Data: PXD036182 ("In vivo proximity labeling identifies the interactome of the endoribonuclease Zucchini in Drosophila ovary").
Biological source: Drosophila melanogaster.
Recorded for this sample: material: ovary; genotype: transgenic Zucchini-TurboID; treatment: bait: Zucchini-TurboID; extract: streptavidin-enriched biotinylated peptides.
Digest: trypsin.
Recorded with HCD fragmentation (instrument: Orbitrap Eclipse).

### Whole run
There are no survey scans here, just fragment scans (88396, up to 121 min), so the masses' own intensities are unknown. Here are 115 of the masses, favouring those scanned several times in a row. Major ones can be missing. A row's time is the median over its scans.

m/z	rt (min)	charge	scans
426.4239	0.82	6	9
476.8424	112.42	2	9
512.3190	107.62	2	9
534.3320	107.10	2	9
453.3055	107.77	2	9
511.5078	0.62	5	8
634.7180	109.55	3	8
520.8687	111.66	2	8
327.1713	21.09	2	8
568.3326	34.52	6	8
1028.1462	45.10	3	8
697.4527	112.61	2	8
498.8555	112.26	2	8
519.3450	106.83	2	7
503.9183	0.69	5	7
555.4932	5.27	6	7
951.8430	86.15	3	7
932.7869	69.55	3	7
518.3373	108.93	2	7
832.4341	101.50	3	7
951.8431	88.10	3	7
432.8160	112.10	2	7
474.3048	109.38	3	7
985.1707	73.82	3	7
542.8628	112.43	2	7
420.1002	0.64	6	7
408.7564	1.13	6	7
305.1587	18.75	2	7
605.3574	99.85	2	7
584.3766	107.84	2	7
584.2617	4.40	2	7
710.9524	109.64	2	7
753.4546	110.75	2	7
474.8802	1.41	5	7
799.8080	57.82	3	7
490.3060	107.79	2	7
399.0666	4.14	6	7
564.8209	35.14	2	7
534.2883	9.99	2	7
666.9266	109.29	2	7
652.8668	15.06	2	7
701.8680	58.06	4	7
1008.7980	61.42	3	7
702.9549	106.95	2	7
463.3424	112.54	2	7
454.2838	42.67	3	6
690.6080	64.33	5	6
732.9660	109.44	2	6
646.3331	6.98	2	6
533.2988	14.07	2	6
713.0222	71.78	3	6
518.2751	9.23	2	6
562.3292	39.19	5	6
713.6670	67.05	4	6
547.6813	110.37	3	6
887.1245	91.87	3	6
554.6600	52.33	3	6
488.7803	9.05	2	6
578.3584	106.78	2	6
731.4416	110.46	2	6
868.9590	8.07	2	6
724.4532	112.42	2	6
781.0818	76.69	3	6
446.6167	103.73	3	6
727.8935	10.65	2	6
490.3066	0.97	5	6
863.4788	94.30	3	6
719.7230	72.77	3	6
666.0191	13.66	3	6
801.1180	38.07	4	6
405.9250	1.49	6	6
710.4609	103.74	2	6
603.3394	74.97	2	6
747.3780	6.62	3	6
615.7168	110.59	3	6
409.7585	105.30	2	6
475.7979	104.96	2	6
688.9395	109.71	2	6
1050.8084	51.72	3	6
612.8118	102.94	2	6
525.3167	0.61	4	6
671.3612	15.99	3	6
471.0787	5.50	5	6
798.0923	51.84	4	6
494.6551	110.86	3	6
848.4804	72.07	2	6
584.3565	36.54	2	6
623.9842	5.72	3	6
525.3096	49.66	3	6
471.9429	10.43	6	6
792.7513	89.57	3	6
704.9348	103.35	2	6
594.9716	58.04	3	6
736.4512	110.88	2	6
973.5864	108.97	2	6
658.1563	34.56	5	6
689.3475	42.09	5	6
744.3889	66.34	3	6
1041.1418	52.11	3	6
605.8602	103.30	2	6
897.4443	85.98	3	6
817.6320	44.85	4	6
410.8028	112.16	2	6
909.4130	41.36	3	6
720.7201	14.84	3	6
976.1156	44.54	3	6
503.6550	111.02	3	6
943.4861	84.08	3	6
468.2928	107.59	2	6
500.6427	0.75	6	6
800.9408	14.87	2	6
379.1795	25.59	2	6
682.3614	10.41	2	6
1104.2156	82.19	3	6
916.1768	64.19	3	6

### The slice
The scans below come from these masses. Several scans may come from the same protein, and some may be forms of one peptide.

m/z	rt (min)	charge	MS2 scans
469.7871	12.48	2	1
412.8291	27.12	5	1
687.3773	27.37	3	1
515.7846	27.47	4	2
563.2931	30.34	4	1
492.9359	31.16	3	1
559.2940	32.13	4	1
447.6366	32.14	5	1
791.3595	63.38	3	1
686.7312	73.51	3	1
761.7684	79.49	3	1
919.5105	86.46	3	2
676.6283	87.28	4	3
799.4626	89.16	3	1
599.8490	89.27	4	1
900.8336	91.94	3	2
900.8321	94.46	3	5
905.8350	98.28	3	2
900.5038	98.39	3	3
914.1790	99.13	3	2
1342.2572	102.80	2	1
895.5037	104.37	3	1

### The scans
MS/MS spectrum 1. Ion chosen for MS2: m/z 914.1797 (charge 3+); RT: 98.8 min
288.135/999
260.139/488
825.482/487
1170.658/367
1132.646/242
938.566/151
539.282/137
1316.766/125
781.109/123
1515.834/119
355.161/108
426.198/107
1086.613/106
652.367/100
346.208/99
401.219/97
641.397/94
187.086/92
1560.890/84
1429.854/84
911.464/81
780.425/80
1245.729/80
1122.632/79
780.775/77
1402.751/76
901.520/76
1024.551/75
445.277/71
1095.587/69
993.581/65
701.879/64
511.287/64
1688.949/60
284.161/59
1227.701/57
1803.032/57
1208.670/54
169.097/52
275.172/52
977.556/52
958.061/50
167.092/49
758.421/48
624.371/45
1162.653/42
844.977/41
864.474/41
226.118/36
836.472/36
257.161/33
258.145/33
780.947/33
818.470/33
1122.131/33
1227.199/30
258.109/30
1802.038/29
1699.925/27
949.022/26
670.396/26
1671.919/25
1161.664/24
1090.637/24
Peptide: TWLPAGEALLQMIAIH(cam)LPSPVVAQK (very likely, 90%)
Peak identities: 169.10 PA internal, 226.12 PAG internal, 257.16 y2-H2O, 258.11 AGE internal, 258.15 y2-NH3, 260.14 a2, 275.17 y2, 284.16 SPV internal, 288.14 b2, 346.21 y3, 355.16 PAGE internal, 401.22 b3, 426.20 PAGEA internal, 445.28 y4, 539.28 PAGEAL internal, 624.37 y6-NH3, 641.40 y6, 780.78 y22^3+, 780.95 y14^2+, 781.11 y22^3+ isotope, 818.47 y23^3+, 825.48 y8, 836.47 y15-NH3^2+, 844.98 y15^2+, 901.52 y16^2+, 938.57 y9, 958.06 y17^2+, 993.58 y18^2+, 1086.61 y20^2+, 1122.13 y21^2+, 1122.63 y21^2+ isotope, 1132.65 y10, 1170.66 y22^2+, 1227.20 y23^2+, 1227.70 y23^2+ isotope, 1245.73 y11, 1316.77 y12, 1429.85 y13, 1560.89 y14, 1671.92 y15-NH3, 1688.95 y15, 1802.04 y16, 1803.03 y16 isotope

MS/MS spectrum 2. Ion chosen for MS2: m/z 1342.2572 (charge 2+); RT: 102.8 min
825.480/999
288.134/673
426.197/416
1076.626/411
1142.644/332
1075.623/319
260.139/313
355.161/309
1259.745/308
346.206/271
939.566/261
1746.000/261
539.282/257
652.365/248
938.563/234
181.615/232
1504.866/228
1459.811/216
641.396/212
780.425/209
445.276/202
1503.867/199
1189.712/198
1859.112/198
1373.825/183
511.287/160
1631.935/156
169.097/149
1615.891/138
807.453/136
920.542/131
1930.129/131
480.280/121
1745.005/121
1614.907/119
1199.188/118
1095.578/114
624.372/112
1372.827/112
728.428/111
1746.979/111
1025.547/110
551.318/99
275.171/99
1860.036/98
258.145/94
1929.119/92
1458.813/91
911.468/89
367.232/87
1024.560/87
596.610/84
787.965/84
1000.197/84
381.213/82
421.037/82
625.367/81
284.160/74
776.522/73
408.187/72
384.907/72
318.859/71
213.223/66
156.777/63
Against scan 1, the neutral mass is about 57.02 Da lighter. Recurring here: that scan's b2, y2, y3, y4, y6, y8 and y9. Moved by the same mass: scan 1's y10 to 1075.62, y12 to 1259.75, y13 to 1372.83, y14 to 1503.87, y15 to 1631.94.
Peptide: TWLPAGEALLQMIAIHLPSPVVAQK (near certain, 99%)
Peak identities: 169.10 PA internal, 258.15 y2-NH3, 260.14 a2, 275.17 y2, 284.16 SPV internal, 288.13 b2, 346.21 y3, 355.16 PAGE internal, 367.23 PVVA internal, 381.21 PSPV internal, 426.20 PAGEA internal, 445.28 y4, 480.28 PSPVV internal, 539.28 PAGEAL internal, 551.32 PSPVVA internal, 624.37 y6-NH3, 641.40 y6, 728.43 y7, 807.45 y15-H2O^2+, 825.48 y8, 938.56 y9, 939.57 y9 isotope, 1075.62 y10, 1076.63 y10 isotope, 1259.75 y12, 1372.83 y13, 1373.83 y13 isotope, 1503.87 y14, 1504.87 y14 isotope, 1614.91 y15-NH3, 1631.94 y15, 1745.01 y16, 1929.12 y18, 1930.13 y18 isotope

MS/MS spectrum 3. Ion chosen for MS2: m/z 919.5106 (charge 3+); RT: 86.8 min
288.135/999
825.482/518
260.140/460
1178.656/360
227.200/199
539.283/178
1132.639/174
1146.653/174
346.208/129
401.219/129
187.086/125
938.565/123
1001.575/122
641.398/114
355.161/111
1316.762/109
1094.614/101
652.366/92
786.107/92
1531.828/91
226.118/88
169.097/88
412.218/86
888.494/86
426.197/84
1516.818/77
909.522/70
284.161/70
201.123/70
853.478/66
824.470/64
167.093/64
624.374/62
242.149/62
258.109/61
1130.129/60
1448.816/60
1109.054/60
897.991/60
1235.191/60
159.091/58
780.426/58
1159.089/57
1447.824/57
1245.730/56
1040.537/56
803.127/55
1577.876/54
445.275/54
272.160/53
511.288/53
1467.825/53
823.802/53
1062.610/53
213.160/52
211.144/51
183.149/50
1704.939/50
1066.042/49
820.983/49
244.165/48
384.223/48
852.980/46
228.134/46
Compared with scan 1, the neutral mass is about 15.99 Da heavier. Shared peaks include scan 1's y3, y4, y6, y8, y9, y10, y11 and y12. Shifted by that mass, divided by the ion's charge: that scan's y15 to 1704.94, y15^2+ to 852.98, y16^2+ to 909.52, y18^2+ to 1001.58, y20^2+ to 1094.61.
Peptide: TWLPAGEALLQM(ox)IAIH(cam)LPSPVVAQK (very likely, 90%)
Peak identities: 159.09 Imm-W, 169.10 PA internal, 183.15 LP-CO internal, 211.14 LP internal, 226.12 PAG internal, 242.15 LQ internal, 258.11 AGE internal, 260.14 a2, 284.16 SPV internal, 288.14 b2, 346.21 y3, 355.16 PAGE internal, 401.22 b3, 426.20 PAGEA internal, 445.28 y4, 539.28 PAGEAL internal, 624.37 y6-NH3, 641.40 y6, 780.43 y14-NH3^2+, 786.11 y22^3+, 820.98 y15-CH4SO^2+, 823.80 y23^3+, 825.48 y8, 852.98 y15^2+, 853.48 y15^2+ isotope, 909.52 y16^2+, 938.57 y9, 1001.58 y18^2+, 1062.61 y20-CH4SO^2+, 1094.61 y20^2+, 1130.13 y21^2+, 1132.64 y10, 1146.65 y22-CH4SO^2+, 1178.66 y22^2+, 1235.19 y23^2+, 1245.73 y11, 1316.76 y12, 1704.94 y15

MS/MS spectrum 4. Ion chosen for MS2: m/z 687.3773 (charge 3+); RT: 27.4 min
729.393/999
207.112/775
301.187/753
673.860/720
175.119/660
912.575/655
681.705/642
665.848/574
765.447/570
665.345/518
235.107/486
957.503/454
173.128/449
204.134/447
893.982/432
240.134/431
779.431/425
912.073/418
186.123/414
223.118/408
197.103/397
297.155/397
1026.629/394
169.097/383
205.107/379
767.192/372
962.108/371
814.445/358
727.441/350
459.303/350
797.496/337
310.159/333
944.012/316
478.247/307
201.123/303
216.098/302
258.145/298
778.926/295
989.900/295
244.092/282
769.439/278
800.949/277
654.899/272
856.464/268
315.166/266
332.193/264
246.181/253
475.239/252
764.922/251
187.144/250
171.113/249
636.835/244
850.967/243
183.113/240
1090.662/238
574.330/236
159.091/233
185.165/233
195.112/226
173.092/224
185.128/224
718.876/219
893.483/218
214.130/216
Peptide: GRFYAFGRVFAGKVATGQK (near certain, 99%)
Peak identities: 197.10 b2-NH3, 214.13 b2, 258.15 y2-NH3, 315.17 y3-NH3, 332.19 y3, 478.25 b8^2+, 636.84 b11^2+, 665.35 b12^2+, 665.85 b12^2+ isotope, 681.71 parent-NH3^3+, 729.39 b13^2+, 778.93 b14^2+, 779.43 b14^2+ isotope, 814.45 b15^2+, 856.46 b16-NH3^2+, 893.48 b17^2+, 893.98 b17^2+ isotope, 957.50 b18^2+

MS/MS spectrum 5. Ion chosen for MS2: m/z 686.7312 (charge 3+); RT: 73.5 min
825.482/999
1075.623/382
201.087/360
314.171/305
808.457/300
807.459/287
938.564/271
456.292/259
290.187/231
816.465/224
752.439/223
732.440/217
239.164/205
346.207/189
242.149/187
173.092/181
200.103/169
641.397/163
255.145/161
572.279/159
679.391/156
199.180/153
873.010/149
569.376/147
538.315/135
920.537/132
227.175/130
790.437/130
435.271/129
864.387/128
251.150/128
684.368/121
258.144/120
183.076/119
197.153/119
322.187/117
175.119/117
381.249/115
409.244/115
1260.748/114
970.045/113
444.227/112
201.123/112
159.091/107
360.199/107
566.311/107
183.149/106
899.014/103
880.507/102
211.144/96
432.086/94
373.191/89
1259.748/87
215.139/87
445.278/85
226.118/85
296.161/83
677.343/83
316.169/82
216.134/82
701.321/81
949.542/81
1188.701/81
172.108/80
Compared with scan 2, this peptide measures about 625.33 Da lighter. Shared peaks include that scan's y3, y4, y6, y8, y9, y10 and y12.
Peptide: EALLQMIAIHLPSPVVAQK (near certain, 99%)
Peak identities: 172.11 AQ-CO internal, 173.09 a2, 183.08 b2-H2O, 183.15 LP-CO internal, 199.18 LL-CO internal, 200.10 AQ internal, 201.09 b2, 211.14 LP internal, 227.18 LL internal, 242.15 LQ internal, 251.15 IH internal, 258.14 y2-NH3, 296.16 b3-H2O, 314.17 b3, 316.17 MIA internal, 322.19 AIH internal, 346.21 y3, 373.19 LQM internal, 409.24 b4-H2O, 435.27 IAIH internal, 444.23 QMIA internal, 445.28 y4, 538.32 y10^2+, 641.40 y6, 752.44 y14^2+, 807.46 b15^2+, 808.46 y8-NH3, 816.47 y15^2+, 825.48 y8, 873.01 y16^2+, 920.54 y17-H2O^2+, 938.56 y9, 1075.62 y10, 1188.70 y11, 1259.75 y12, 1260.75 y12 isotope

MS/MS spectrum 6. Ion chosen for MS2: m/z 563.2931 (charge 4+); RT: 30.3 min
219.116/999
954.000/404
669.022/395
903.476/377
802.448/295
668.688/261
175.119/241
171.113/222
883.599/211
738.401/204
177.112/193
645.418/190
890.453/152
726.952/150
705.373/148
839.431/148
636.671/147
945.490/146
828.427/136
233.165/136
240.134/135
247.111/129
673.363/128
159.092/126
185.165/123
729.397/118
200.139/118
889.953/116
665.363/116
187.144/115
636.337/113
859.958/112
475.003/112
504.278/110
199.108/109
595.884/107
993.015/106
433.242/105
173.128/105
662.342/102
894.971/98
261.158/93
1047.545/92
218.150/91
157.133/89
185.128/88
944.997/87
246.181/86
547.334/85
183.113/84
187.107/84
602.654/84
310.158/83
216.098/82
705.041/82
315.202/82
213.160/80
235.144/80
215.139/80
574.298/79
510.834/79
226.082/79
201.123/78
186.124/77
Peptide: M(ox)VPTSDKGRFYAFGRVFAGK (very likely, 90%)
Peak identities: 183.11 b2-CH4SO, 186.12 y2-H2O, 187.11 y2-NH3, 219.12 a2, 247.11 b2, 261.16 y5^2+, 504.28 y5-NH3, 602.65 y16^3+, 636.34 y17^3+, 636.67 y17^3+ isotope, 668.69 y18^3+, 669.02 y18^3+ isotope, 738.40 y13^2+, 802.45 y14^2+, 859.96 y15^2+, 894.97 y16-NH3^2+, 903.48 y16^2+, 945.00 y17-H2O^2+, 945.49 y17-NH3^2+, 954.00 y17^2+

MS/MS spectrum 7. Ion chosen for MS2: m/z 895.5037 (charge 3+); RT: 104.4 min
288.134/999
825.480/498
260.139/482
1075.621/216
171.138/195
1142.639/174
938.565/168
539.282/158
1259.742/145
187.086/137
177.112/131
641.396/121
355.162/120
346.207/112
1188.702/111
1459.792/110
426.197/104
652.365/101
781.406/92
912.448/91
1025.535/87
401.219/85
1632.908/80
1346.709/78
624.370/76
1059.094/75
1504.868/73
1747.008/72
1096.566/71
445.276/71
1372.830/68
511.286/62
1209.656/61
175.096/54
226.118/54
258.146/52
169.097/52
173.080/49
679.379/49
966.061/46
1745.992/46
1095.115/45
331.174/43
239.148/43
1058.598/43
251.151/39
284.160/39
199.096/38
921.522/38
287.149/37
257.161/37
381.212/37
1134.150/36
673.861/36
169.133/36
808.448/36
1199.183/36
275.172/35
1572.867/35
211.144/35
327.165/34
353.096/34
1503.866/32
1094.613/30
Against scan 2, the neutral mass is about 0.99 Da heavier. Recurring here: scan 2's y4, y6, y8, y9, y10, y12, y13 and y14. Shifted by that mass: scan 2's y15 to 1632.91, y16 to 1745.99.
Peptide: TWLPAGEALLQ(deam)MIAIHLPSPVVAQK (near certain, 98%)
Peak identities: 169.10 PA internal, 211.14 LP internal, 226.12 PAG internal, 251.15 IH internal, 257.16 y2-H2O, 258.15 y2-NH3, 260.14 a2, 275.17 y2, 284.16 SPV internal, 288.13 b2, 346.21 y3, 355.16 PAGE internal, 381.21 PSPV internal, 401.22 b3, 426.20 PAGEA internal, 445.28 y4, 539.28 PAGEAL internal, 624.37 y6-NH3, 641.40 y6, 808.45 y8-NH3, 825.48 y8, 921.52 y17-NH3^2+, 938.57 y9, 1058.60 y20^2+, 1059.09 y20^2+ isotope, 1075.62 y10, 1142.64 y22^2+, 1188.70 y11, 1199.18 y23^2+, 1259.74 y12, 1372.83 y13, 1503.87 y14, 1632.91 y15, 1745.99 y16, 1747.01 y16 isotope

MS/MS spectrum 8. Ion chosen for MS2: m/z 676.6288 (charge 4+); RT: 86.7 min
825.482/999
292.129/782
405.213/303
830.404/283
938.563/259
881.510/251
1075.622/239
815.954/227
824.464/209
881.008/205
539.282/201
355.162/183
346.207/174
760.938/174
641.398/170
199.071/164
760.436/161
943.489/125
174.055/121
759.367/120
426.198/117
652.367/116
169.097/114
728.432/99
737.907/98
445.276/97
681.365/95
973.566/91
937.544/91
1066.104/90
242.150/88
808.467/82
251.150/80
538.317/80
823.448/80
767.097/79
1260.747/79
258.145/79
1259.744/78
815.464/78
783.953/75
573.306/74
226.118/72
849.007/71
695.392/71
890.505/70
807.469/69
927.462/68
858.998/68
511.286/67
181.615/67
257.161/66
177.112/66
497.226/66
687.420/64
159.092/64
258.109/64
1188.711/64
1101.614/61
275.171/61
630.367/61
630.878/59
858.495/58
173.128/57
Relative to scan 3, the neutral mass is about 53.02 Da lighter. Recurring here: scan 3's y3, y4, y6, y8 and y9.
Peptide: TW(kyn)LPAGEALLQM(ox)IAIHLPSPVVAQK (very likely, 90%)
Peak identities: 159.09 Imm-W, 169.10 PA internal, 226.12 PAG internal, 242.15 LQ internal, 251.15 IH internal, 257.16 y2-H2O, 258.11 AGE internal, 258.15 y2-NH3, 275.17 y2, 292.13 b2, 346.21 y3, 355.16 PAGE internal, 405.21 b3, 426.20 PAGEA internal, 445.28 y4, 538.32 y10^2+, 539.28 PAGEAL internal, 573.31 b5, 641.40 y6, 728.43 y7, 759.37 b7, 760.44 y14^2+, 760.94 y14^2+ isotope, 767.10 y22^3+, 807.47 y8-H2O, 815.46 y15-H2O^2+, 815.95 y15-NH3^2+, 824.46 y15^2+, 825.48 y8, 830.40 b8, 849.01 y16-CH4SO^2+, 881.01 y16^2+, 881.51 y16^2+ isotope, 937.54 y17^2+, 938.56 y9, 943.49 b9, 1066.10 y20^2+, 1075.62 y10, 1101.61 y21^2+, 1188.71 y11, 1259.74 y12, 1260.75 y12 isotope

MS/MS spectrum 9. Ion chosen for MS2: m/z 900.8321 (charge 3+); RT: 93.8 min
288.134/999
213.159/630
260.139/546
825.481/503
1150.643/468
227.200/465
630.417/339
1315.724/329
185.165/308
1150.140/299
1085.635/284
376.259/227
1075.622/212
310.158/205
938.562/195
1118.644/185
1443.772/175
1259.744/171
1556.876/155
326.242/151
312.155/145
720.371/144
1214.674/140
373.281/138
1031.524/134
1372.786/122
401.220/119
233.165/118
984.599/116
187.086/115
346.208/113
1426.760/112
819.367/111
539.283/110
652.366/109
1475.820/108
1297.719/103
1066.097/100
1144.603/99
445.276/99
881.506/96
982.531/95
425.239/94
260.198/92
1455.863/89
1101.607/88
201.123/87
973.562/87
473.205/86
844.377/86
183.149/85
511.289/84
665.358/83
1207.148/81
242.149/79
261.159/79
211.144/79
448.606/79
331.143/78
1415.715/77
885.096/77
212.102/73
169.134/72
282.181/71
Against scan 7, the neutral mass is about 15.99 Da heavier. The peaks in common include scan 7's b2, b3, y3, y4, y8, y9, y10 and y12. Shifted by that mass, divided by the ion's charge: scan 7's y22^2+ to 1150.64.
Peptide: TWLPAGEALLQ(deam)M(ox)IAIHLPSPVVAQK (likely, 80%)
Peak identities: 260.14 a2, 282.18 LPA internal, 288.13 b2, 346.21 y3, 401.22 b3, 445.28 y4, 539.28 PAGEAL internal, 825.48 y8, 881.51 y16^2+, 938.56 y9, 973.56 y18^2+, 1075.62 y10, 1118.64 y22-CH4SO^2+, 1150.64 y22^2+, 1259.74 y12, 1455.86 y14-CH4SO

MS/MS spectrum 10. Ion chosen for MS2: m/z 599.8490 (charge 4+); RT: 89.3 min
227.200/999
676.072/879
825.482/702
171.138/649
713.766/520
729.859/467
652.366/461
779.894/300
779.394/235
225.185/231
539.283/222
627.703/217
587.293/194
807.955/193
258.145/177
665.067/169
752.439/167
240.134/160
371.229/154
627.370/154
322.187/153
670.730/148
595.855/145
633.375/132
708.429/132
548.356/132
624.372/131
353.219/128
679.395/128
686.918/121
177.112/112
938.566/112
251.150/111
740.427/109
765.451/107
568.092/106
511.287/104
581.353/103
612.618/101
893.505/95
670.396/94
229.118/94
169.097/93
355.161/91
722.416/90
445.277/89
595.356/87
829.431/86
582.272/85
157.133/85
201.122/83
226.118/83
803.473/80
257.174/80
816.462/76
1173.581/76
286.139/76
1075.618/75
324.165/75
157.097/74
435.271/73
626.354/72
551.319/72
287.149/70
Against scan 2, this peptide measures about 287.13 Da lighter. The peaks in common include scan 2's y4, y8, y9 and y10.
Peptide: LPAGEALLQMIAIHLPSPVVAQK (very likely, 90%)
Peak identities: 226.12 PAG internal, 258.15 y2-NH3, 322.19 AIH internal, 355.16 PAGE internal, 435.27 IAIH internal, 445.28 y4, 511.29 a6, 539.28 b6, 551.32 PSPVVA internal, 624.37 y6-NH3, 652.37 b7, 686.92 y13^2+, 752.44 y14^2+, 765.45 b8, 807.96 y15-NH3^2+, 816.46 y15^2+, 825.48 y8, 893.51 b9, 938.57 y9, 1075.62 y10

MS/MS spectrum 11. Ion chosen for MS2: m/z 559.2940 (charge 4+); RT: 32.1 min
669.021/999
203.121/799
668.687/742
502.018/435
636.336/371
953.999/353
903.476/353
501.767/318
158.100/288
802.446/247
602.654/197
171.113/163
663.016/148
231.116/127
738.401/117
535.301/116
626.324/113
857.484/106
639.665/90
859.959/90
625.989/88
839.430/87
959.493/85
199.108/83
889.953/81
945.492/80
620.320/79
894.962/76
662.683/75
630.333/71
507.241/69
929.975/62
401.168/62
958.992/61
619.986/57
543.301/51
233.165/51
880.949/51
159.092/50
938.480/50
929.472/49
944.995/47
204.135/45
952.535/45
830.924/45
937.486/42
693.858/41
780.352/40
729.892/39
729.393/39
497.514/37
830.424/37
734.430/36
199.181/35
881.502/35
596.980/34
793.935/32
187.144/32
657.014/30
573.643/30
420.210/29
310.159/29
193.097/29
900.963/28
Relative to scan 6, this peptide measures about 16.00 Da lighter. Recurring here: scan 6's y13^2+, y14^2+, y15^2+, y16^2+, y16^3+, y17^2+, y17^3+ and y18^3+. Shifted by that mass: that scan's b2 to 231.12.
Peptide: MVPTSDKGRFYAFGRVFAGK (near certain, 99%)
Peak identities: 171.11 PT-CO internal, 199.11 PT internal, 203.12 a2, 204.14 y2, 231.12 b2, 310.16 b3-H2O, 401.17 PTSD internal, 501.77 y18^4+, 502.02 y18^4+ isotope, 535.30 y14^3+, 573.64 y15^3+, 602.65 y16^3+, 636.34 y17^3+, 668.69 y18^3+, 669.02 y18^3+ isotope, 729.89 y13-NH3^2+, 734.43 y7, 738.40 y13^2+, 793.94 y14-NH3^2+, 802.45 y14^2+, 859.96 y15^2+, 881.50 y8, 894.96 y16-NH3^2+, 903.48 y16^2+, 945.00 y17-H2O^2+, 945.49 y17-NH3^2+, 952.54 y9, 954.00 y17^2+

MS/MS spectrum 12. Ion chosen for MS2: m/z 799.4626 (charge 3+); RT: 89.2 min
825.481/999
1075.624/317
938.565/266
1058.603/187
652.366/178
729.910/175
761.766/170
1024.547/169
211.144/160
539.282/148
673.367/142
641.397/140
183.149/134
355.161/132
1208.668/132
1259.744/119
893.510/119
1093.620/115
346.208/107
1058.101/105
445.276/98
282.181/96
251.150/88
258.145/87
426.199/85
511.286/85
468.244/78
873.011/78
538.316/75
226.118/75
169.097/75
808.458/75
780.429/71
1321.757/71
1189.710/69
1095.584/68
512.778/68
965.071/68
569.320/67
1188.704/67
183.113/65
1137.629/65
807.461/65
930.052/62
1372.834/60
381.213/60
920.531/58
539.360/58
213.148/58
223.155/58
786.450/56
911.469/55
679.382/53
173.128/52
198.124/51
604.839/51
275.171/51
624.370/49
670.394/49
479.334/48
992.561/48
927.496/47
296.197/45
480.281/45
The same neutral mass as scan 10, in a different charge state and at about the same time. Recurring here: that scan's b6, b7, b9, y4, y8, y9 and y10.
Peptide: LPAGEALLQMIAIHLPSPVVAQK (very likely, 85%) / PLAGEALLQMIAIHLPSPVVAQK (long shot, 15%)
The order of two neighbouring residues is in doubt.
Peak identities under the best match: 169.10 PA internal, 183.15 a2, 211.14 b2, 223.16 IH-CO internal, 226.12 PAG internal, 251.15 IH internal, 258.15 y2-NH3, 275.17 y2, 282.18 b3, 296.20 PVV internal, 346.21 y3, 355.16 PAGE internal, 381.21 PSPV internal, 426.20 PAGEA internal, 445.28 y4, 468.24 b5, 480.28 PSPVV internal, 511.29 a6, 538.32 y10^2+, 539.28 b6, 624.37 y6-NH3, 641.40 y6, 652.37 b7, 729.91 b14^2+, 761.77 y22^3+, 786.45 b15^2+, 808.46 y8-NH3, 825.48 y8, 873.01 y16^2+, 893.51 b9, 938.57 y9, 965.07 y18^2+, 1024.55 b10, 1058.10 y20^2+, 1058.60 y10-NH3, 1075.62 y10, 1093.62 y21^2+, 1137.63 b11, 1188.70 y11, 1189.71 y11 isotope, 1208.67 b12, 1259.74 y12, 1321.76 b13, 1372.83 y13

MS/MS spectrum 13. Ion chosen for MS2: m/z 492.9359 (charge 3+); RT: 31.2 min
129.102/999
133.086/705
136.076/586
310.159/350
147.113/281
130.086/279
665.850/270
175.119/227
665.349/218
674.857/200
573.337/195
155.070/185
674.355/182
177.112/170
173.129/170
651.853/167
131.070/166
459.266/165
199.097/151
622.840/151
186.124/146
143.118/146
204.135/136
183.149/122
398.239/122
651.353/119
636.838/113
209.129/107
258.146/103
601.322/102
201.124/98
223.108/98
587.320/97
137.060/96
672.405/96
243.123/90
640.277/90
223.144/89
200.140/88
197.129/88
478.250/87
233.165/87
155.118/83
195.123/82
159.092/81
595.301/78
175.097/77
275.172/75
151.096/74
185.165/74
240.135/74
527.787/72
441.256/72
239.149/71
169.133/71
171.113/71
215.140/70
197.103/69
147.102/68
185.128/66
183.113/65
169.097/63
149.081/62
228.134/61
Peptide: GRFYAFGRVFAGK selected as M+1 (near certain, 99%)
Peak identities: 129.10 y1-H2O, 130.09 y1-NH3, 136.08 Imm-Y, 147.11 y1, 186.12 y2-H2O, 197.10 b2-NH3, 204.14 y2, 258.15 y3-NH3, 275.17 y3, 441.26 y8^2+, 478.25 b8^2+, 527.79 b9^2+, 595.30 b5, 601.32 b10^2+, 636.84 b11^2+, 665.35 b12^2+, 665.85 b12^2+ isotope

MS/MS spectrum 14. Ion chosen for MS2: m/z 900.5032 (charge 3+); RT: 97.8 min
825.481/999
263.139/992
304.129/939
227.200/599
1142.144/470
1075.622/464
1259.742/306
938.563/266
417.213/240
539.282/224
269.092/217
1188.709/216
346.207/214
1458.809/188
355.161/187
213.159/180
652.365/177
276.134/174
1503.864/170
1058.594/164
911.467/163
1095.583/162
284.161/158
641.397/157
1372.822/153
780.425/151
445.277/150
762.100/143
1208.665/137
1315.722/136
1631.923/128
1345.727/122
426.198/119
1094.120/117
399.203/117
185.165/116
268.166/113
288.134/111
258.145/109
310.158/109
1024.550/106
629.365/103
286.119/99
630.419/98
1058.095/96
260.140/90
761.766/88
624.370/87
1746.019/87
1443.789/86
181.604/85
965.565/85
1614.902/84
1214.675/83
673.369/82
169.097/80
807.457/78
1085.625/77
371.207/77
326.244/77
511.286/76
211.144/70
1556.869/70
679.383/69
Against scan 3, the neutral mass is about 57.02 Da lighter. Shared peaks include that scan's y3, y4, y6, y8 and y9. Shifted by that mass: that scan's y10 to 1075.62, y11 to 1188.71, y12 to 1259.74.
Peptide: TW(ox)LPAGEALLQMIAIHLPSPVVAQK (near certain, 99%)
Peak identities: 169.10 PA internal, 211.14 LP internal, 258.15 y2-NH3, 276.13 a2, 284.16 SPV internal, 286.12 b2-H2O, 304.13 b2, 346.21 y3, 355.16 PAGE internal, 399.20 b3-H2O, 417.21 b3, 426.20 PAGEA internal, 445.28 y4, 539.28 PAGEAL internal, 624.37 y6-NH3, 641.40 y6, 761.77 y22^3+, 762.10 y22^3+ isotope, 825.48 y8, 938.56 y9, 1058.10 y20^2+, 1058.59 y10-NH3, 1075.62 y10, 1142.14 y22^2+, 1188.71 y11, 1259.74 y12, 1372.82 y13, 1503.86 y14, 1614.90 y15-NH3, 1631.92 y15

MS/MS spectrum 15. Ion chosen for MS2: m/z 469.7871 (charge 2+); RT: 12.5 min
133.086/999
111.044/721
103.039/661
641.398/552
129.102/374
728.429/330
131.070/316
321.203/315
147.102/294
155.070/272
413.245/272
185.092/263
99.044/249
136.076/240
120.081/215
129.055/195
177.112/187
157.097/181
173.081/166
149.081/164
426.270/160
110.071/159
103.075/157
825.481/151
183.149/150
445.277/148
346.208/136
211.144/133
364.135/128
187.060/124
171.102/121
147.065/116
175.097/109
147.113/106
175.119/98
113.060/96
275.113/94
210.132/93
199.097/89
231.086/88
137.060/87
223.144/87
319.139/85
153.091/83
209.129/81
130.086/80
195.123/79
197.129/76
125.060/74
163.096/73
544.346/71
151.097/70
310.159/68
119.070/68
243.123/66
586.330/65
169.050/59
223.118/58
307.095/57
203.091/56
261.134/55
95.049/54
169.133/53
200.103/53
Compared with scan 5, the neutral mass is about 1119.61 Da lighter. Shared peaks include that scan's y3, y4, y6 and y8.
Peptide: LPSPVVAQK (near certain, 99%)
Peak identities: 129.10 y1-H2O, 130.09 y1-NH3, 147.11 y1, 183.15 a2, 211.14 b2, 223.14 y4^2+, 321.20 y6^2+, 346.21 y3, 413.25 y8^2+, 445.28 y4, 544.35 y5, 641.40 y6, 728.43 y7, 825.48 y8

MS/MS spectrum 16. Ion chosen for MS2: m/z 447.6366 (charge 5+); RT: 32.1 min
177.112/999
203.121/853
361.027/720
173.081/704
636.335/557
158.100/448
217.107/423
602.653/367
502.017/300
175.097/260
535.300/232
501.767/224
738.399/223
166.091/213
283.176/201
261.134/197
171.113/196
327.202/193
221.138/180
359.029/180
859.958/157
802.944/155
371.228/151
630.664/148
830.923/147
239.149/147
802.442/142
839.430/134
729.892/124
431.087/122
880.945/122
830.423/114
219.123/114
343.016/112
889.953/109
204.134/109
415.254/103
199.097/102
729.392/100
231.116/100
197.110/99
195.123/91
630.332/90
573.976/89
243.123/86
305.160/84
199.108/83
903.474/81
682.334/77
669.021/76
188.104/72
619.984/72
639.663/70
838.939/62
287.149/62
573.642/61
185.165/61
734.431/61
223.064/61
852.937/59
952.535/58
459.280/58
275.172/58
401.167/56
The same neutral mass as scan 11, at another charge and at about the same time. Shared peaks include that scan's y13^2+, y14^2+, y14^3+, y15^2+, y15^3+, y16^2+, y16^3+ and y17^3+.
Peptide: MVPTSDKGRFYAFGRVFAGK (near certain, 99%)
Peak identities: 203.12 a2, 204.13 y2, 231.12 b2, 275.17 y3, 401.17 PTSD internal, 535.30 y14^3+, 573.64 y15^3+, 573.98 y15^3+ isotope, 602.65 y16^3+, 636.34 y17^3+, 729.89 y13-NH3^2+, 734.43 y7, 738.40 y13^2+, 802.44 y14^2+, 802.94 y14^2+ isotope, 859.96 y15^2+, 903.47 y16^2+, 952.54 y9

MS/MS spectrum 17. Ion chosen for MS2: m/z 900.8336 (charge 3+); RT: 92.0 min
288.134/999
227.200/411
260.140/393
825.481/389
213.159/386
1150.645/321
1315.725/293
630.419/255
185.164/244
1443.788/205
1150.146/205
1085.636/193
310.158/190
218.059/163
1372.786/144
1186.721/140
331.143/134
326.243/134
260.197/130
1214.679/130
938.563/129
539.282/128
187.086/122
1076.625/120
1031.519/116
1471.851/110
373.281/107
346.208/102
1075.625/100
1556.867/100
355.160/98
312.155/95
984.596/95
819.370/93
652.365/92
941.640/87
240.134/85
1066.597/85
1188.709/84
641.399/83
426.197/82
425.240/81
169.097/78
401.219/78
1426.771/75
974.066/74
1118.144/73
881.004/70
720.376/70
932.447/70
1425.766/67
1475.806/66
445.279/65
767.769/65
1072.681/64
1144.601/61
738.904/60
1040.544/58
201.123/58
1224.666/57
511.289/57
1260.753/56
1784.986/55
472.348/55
Peptide: TWLPAGEALLQM(ox)IAIHLPSPVVAQK selected as M+1 (long shot, 35%) / TWLPAGEALLQ(deam)M(ox)IAIHLPSPVVAQK (long shot, 30%)
Deamidation and a 13C precursor both add about 1 Da.
Peak identities under the best match: 260.14 a2, 288.13 b2, 346.21 y3, 355.16 PAGE internal, 401.22 b3, 426.20 PAGEA internal, 445.28 y4, 539.28 PAGEAL internal, 641.40 y6, 825.48 y8, 881.00 y16^2+, 938.56 y9, 1075.63 y10, 1076.63 y10 isotope, 1118.14 y22-CH4SO^2+, 1150.15 y22^2+, 1150.65 y22^2+ isotope, 1188.71 y11

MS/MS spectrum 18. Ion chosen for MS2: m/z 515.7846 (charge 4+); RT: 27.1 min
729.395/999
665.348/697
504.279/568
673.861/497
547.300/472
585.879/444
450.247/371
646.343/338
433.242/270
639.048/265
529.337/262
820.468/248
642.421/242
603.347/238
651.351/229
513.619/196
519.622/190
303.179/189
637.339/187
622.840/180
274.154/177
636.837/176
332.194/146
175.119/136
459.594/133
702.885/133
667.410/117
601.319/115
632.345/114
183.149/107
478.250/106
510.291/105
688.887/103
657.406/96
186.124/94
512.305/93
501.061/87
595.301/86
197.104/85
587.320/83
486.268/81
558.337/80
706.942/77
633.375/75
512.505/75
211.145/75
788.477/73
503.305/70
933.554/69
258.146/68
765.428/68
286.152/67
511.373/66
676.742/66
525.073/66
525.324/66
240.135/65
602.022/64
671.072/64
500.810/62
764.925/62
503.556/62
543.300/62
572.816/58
Same neutral mass as scan 4, at another charge and at about the same time. Recurring here: scan 4's b8^2+, b11^2+, b12^2+, b13^2+ and y3.
Peptide: GRFYAFGRVFAGKVATGQK (near certain, 99%)
Peak identities: 197.10 b2-NH3, 258.15 y2-NH3, 332.19 y3, 433.24 y4, 478.25 b8^2+, 486.27 y5-H2O, 504.28 y5, 519.62 b14^3+, 543.30 b15^3+, 595.30 b5, 601.32 b10^2+, 603.35 y6, 636.84 b11^2+, 637.34 b11^2+ isotope, 665.35 b12^2+, 729.40 b13^2+

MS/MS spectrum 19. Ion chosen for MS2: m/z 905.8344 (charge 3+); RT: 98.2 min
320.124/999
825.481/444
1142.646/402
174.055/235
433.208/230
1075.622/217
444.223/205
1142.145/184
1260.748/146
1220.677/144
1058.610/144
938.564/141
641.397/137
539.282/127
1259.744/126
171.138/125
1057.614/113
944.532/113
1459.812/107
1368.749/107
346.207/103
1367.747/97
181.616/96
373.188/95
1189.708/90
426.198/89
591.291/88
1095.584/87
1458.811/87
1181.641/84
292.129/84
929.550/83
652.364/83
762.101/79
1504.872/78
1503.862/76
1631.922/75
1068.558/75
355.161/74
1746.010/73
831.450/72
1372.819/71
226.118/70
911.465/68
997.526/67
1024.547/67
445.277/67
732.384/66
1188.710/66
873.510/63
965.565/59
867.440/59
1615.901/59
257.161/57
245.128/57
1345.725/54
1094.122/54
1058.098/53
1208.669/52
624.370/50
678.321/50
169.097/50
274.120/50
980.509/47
Compared with scan 1, this peptide measures about 25.04 Da lighter. Recurring here: scan 1's y3, y4, y6, y8 and y9.
Peptide: TW(diox)LPAGEALLQMIAIHLPSPVVAQK (very likely, 90%)
Peak identities: 169.10 PA internal, 226.12 PAG internal, 257.16 y2-H2O, 292.13 a2, 320.12 b2, 346.21 y3, 355.16 PAGE internal, 373.19 LQM internal, 426.20 PAGEA internal, 433.21 b3, 444.22 QMIA internal, 445.28 y4, 539.28 PAGEAL internal, 624.37 y6-NH3, 641.40 y6, 825.48 y8, 929.55 y17^2+, 938.56 y9, 1057.61 y10-H2O, 1058.10 y20^2+, 1058.61 y10-H2O isotope, 1075.62 y10, 1142.15 y22^2+, 1142.65 y22^2+ isotope, 1188.71 y11, 1189.71 y11 isotope, 1259.74 y12, 1260.75 y12 isotope, 1372.82 y13, 1503.86 y14, 1504.87 y14 isotope, 1631.92 y15

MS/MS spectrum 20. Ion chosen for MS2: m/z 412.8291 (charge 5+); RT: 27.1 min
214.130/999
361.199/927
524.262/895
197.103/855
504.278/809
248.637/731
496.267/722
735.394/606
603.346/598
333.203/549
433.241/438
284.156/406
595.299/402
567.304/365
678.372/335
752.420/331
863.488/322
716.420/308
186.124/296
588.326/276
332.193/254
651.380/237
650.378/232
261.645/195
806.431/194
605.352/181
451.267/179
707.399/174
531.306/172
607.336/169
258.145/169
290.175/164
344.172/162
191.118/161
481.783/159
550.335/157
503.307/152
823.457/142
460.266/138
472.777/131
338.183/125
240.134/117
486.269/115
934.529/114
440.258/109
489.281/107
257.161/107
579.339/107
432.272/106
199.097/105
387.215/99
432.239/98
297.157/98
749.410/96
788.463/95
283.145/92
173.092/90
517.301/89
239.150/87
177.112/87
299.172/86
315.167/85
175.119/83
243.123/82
The same neutral mass as scan 18, in a different charge state and at about the same time. The peaks in common include scan 18's b5, y3, y4, y5 and y6.
Peptide: GRFYAFGRVFAGKVATGQK (near certain, 99%)
Peak identities: 173.09 AT internal, 186.12 GK internal, 197.10 b2-NH3, 214.13 b2, 257.16 y2-H2O, 258.15 y2-NH3, 315.17 y3-NH3, 332.19 y3, 333.20 a3, 344.17 b3-NH3, 361.20 b3, 432.24 AFGR internal, 433.24 y4, 440.26 y13^3+, 460.27 FGRV internal, 486.27 y5-H2O, 489.28 y14^3+, 496.27 a4, 504.28 y5, 524.26 b4, 567.30 a5, 595.30 b5, 603.35 y6, 788.46 y8

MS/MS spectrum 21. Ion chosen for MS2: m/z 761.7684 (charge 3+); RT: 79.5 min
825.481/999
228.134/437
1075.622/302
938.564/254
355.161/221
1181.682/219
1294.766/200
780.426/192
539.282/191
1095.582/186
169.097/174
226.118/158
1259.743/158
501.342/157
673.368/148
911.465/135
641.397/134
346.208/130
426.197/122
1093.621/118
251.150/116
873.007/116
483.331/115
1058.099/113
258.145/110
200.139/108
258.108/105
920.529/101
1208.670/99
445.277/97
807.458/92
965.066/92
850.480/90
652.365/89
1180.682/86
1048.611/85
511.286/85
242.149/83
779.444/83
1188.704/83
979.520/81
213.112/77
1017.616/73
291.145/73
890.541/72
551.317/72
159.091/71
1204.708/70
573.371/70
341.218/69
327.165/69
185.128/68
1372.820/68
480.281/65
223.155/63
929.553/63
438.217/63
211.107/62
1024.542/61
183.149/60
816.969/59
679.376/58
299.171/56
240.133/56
Against scan 12, the neutral mass is about 113.08 Da lighter. Shared peaks include that scan's y10, y11, y12, y13, y16^2+, y18^2+, y20^2+ and y21^2+. Shifted by that mass: scan 12's b3 to 169.10 (b2 here), b5 to 355.16 (b4 here), b6 to 426.20 (b5 here), b7 to 539.28 (b6 here), b9 to 780.43 (b8 here).
Peptide: PAGEALLQMIAIHLPSPVVAQK (near certain, 99%)
Peak identities: 169.10 b2, 185.13 AL internal, 223.16 IH-CO internal, 226.12 b3, 242.15 LQ internal, 251.15 IH internal, 258.11 AGE internal, 258.15 y2-NH3, 299.17 VAQ internal, 327.17 a4, 346.21 y3, 355.16 b4, 426.20 b5, 445.28 y4, 480.28 PSPVV internal, 511.29 a6, 539.28 b6, 551.32 PSPVVA internal, 641.40 y6, 652.37 b7, 673.37 b13^2+, 780.43 b8, 825.48 y8, 873.01 y16^2+, 911.47 b9, 929.55 y17^2+, 938.56 y9, 965.07 y18^2+, 1024.54 b10, 1058.10 y20^2+, 1075.62 y10, 1093.62 y21^2+, 1095.58 b11, 1188.70 y11, 1208.67 b12, 1259.74 y12, 1372.82 y13

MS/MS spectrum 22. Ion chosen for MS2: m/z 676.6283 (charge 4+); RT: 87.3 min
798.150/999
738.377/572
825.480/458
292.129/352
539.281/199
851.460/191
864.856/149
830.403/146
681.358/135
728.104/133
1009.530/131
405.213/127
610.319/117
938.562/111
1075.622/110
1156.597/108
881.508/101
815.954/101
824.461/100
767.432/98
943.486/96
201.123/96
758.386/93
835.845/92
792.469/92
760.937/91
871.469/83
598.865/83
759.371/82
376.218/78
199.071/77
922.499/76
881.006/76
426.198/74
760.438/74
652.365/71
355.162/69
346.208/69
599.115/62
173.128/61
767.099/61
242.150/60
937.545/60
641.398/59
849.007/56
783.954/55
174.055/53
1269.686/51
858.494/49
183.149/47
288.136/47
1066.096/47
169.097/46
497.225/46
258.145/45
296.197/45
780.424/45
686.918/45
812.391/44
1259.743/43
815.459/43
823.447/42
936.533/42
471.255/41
Same precursor as scan 8. The peaks in common include scan 8's y10, y12, y14^2+, y15^2+, y16^2+, y17^2+, y20^2+ and y22^3+.
Peptide: TW(kyn)LPAGEALLQM(ox)IAIHLPSPVVAQK (very likely, 90%)
Peak identities: 258.15 y2-NH3, 292.13 b2, 296.20 PVV internal, 346.21 y3, 355.16 PAGE internal, 405.21 b3, 426.20 PAGEA internal, 539.28 PAGEAL internal, 641.40 y6, 686.92 y13^2+, 759.37 b7, 760.44 y14^2+, 760.94 y14^2+ isotope, 767.10 y22^3+, 767.43 y22^3+ isotope, 792.47 y15-CH4SO^2+, 812.39 b8-H2O, 815.46 y15-H2O^2+, 815.95 y15-NH3^2+, 824.46 y15^2+, 825.48 y8, 830.40 b8, 849.01 y16-CH4SO^2+, 881.01 y16^2+, 881.51 y16^2+ isotope, 937.55 y17^2+, 938.56 y9, 943.49 b9, 1066.10 y20^2+, 1075.62 y10, 1259.74 y12

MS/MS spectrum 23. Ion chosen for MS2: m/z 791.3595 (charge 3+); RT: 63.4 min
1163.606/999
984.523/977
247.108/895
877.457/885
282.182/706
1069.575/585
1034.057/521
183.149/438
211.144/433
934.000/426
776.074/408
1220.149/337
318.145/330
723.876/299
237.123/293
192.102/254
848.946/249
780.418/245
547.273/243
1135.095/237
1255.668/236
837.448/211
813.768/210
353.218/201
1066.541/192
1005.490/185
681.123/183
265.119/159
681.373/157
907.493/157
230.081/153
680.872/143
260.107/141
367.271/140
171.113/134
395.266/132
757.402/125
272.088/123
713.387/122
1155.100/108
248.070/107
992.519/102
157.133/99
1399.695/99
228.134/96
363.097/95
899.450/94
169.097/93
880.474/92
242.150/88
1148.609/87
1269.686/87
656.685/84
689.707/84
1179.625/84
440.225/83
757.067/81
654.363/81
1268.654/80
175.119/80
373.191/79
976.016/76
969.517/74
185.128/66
Peptide: SC(cam)DPDGPLMMYISKMVPTSDK (very likely, 90%)
Peak identities: 248.07 b2, 363.10 b3, 547.27 y5, 899.45 y16^2+, 1005.49 y18^2+, 1268.65 y11, 1399.70 y12

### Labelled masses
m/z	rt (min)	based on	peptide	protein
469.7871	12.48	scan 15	LPSPVVAQK	eEF2
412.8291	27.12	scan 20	GRFYAFGRVFAGKVATGQK	eEF2
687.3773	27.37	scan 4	GRFYAFGRVFAGKVATGQK	eEF2
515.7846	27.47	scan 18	GRFYAFGRVFAGKVATGQK	eEF2
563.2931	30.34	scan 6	M(ox)VPTSDKGRFYAFGRVFAGK	eEF2
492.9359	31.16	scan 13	GRFYAFGRVFAGK selected as M+1	eEF2
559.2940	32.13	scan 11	MVPTSDKGRFYAFGRVFAGK	eEF2
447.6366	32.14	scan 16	MVPTSDKGRFYAFGRVFAGK	eEF2
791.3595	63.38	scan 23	SC(cam)DPDGPLMMYISKMVPTSDK	eEF2
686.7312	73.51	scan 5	EALLQMIAIHLPSPVVAQK	eEF2
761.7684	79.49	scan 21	PAGEALLQMIAIHLPSPVVAQK	eEF2
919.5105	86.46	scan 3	TWLPAGEALLQM(ox)IAIH(cam)LPSPVVAQK	eEF2
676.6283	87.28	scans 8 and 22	TW(kyn)LPAGEALLQM(ox)IAIHLPSPVVAQK	eEF2
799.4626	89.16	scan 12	LPAGEALLQMIAIHLPSPVVAQK	eEF2
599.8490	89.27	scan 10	LPAGEALLQMIAIHLPSPVVAQK	eEF2
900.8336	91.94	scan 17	TWLPAGEALLQM(ox)IAIHLPSPVVAQK selected as M+1 (only a guess)	eEF2, if the peptide is right
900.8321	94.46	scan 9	TWLPAGEALLQ(deam)M(ox)IAIHLPSPVVAQK (uncertain)	eEF2, if the peptide is right
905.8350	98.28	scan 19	TW(diox)LPAGEALLQMIAIHLPSPVVAQK	eEF2
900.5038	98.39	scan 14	TW(ox)LPAGEALLQMIAIHLPSPVVAQK	eEF2
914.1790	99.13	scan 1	TWLPAGEALLQMIAIH(cam)LPSPVVAQK	eEF2
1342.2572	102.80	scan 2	TWLPAGEALLQMIAIHLPSPVVAQK	eEF2
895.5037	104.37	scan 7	TWLPAGEALLQ(deam)MIAIHLPSPVVAQK	eEF2

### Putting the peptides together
- Scans 1, 2, 3, 4, 5, 6, 7, 8, 10, 11, 12, 13, 14, 15, 16, 18, 19, 20, 21, 22 and 23: 9 peptides of Eukaryotic translation elongation factor 2 (eEF2, P13060). These scans cover residues 328-352 and 373-412 of its 844 residues. Scans 9 and 17 may belong here too.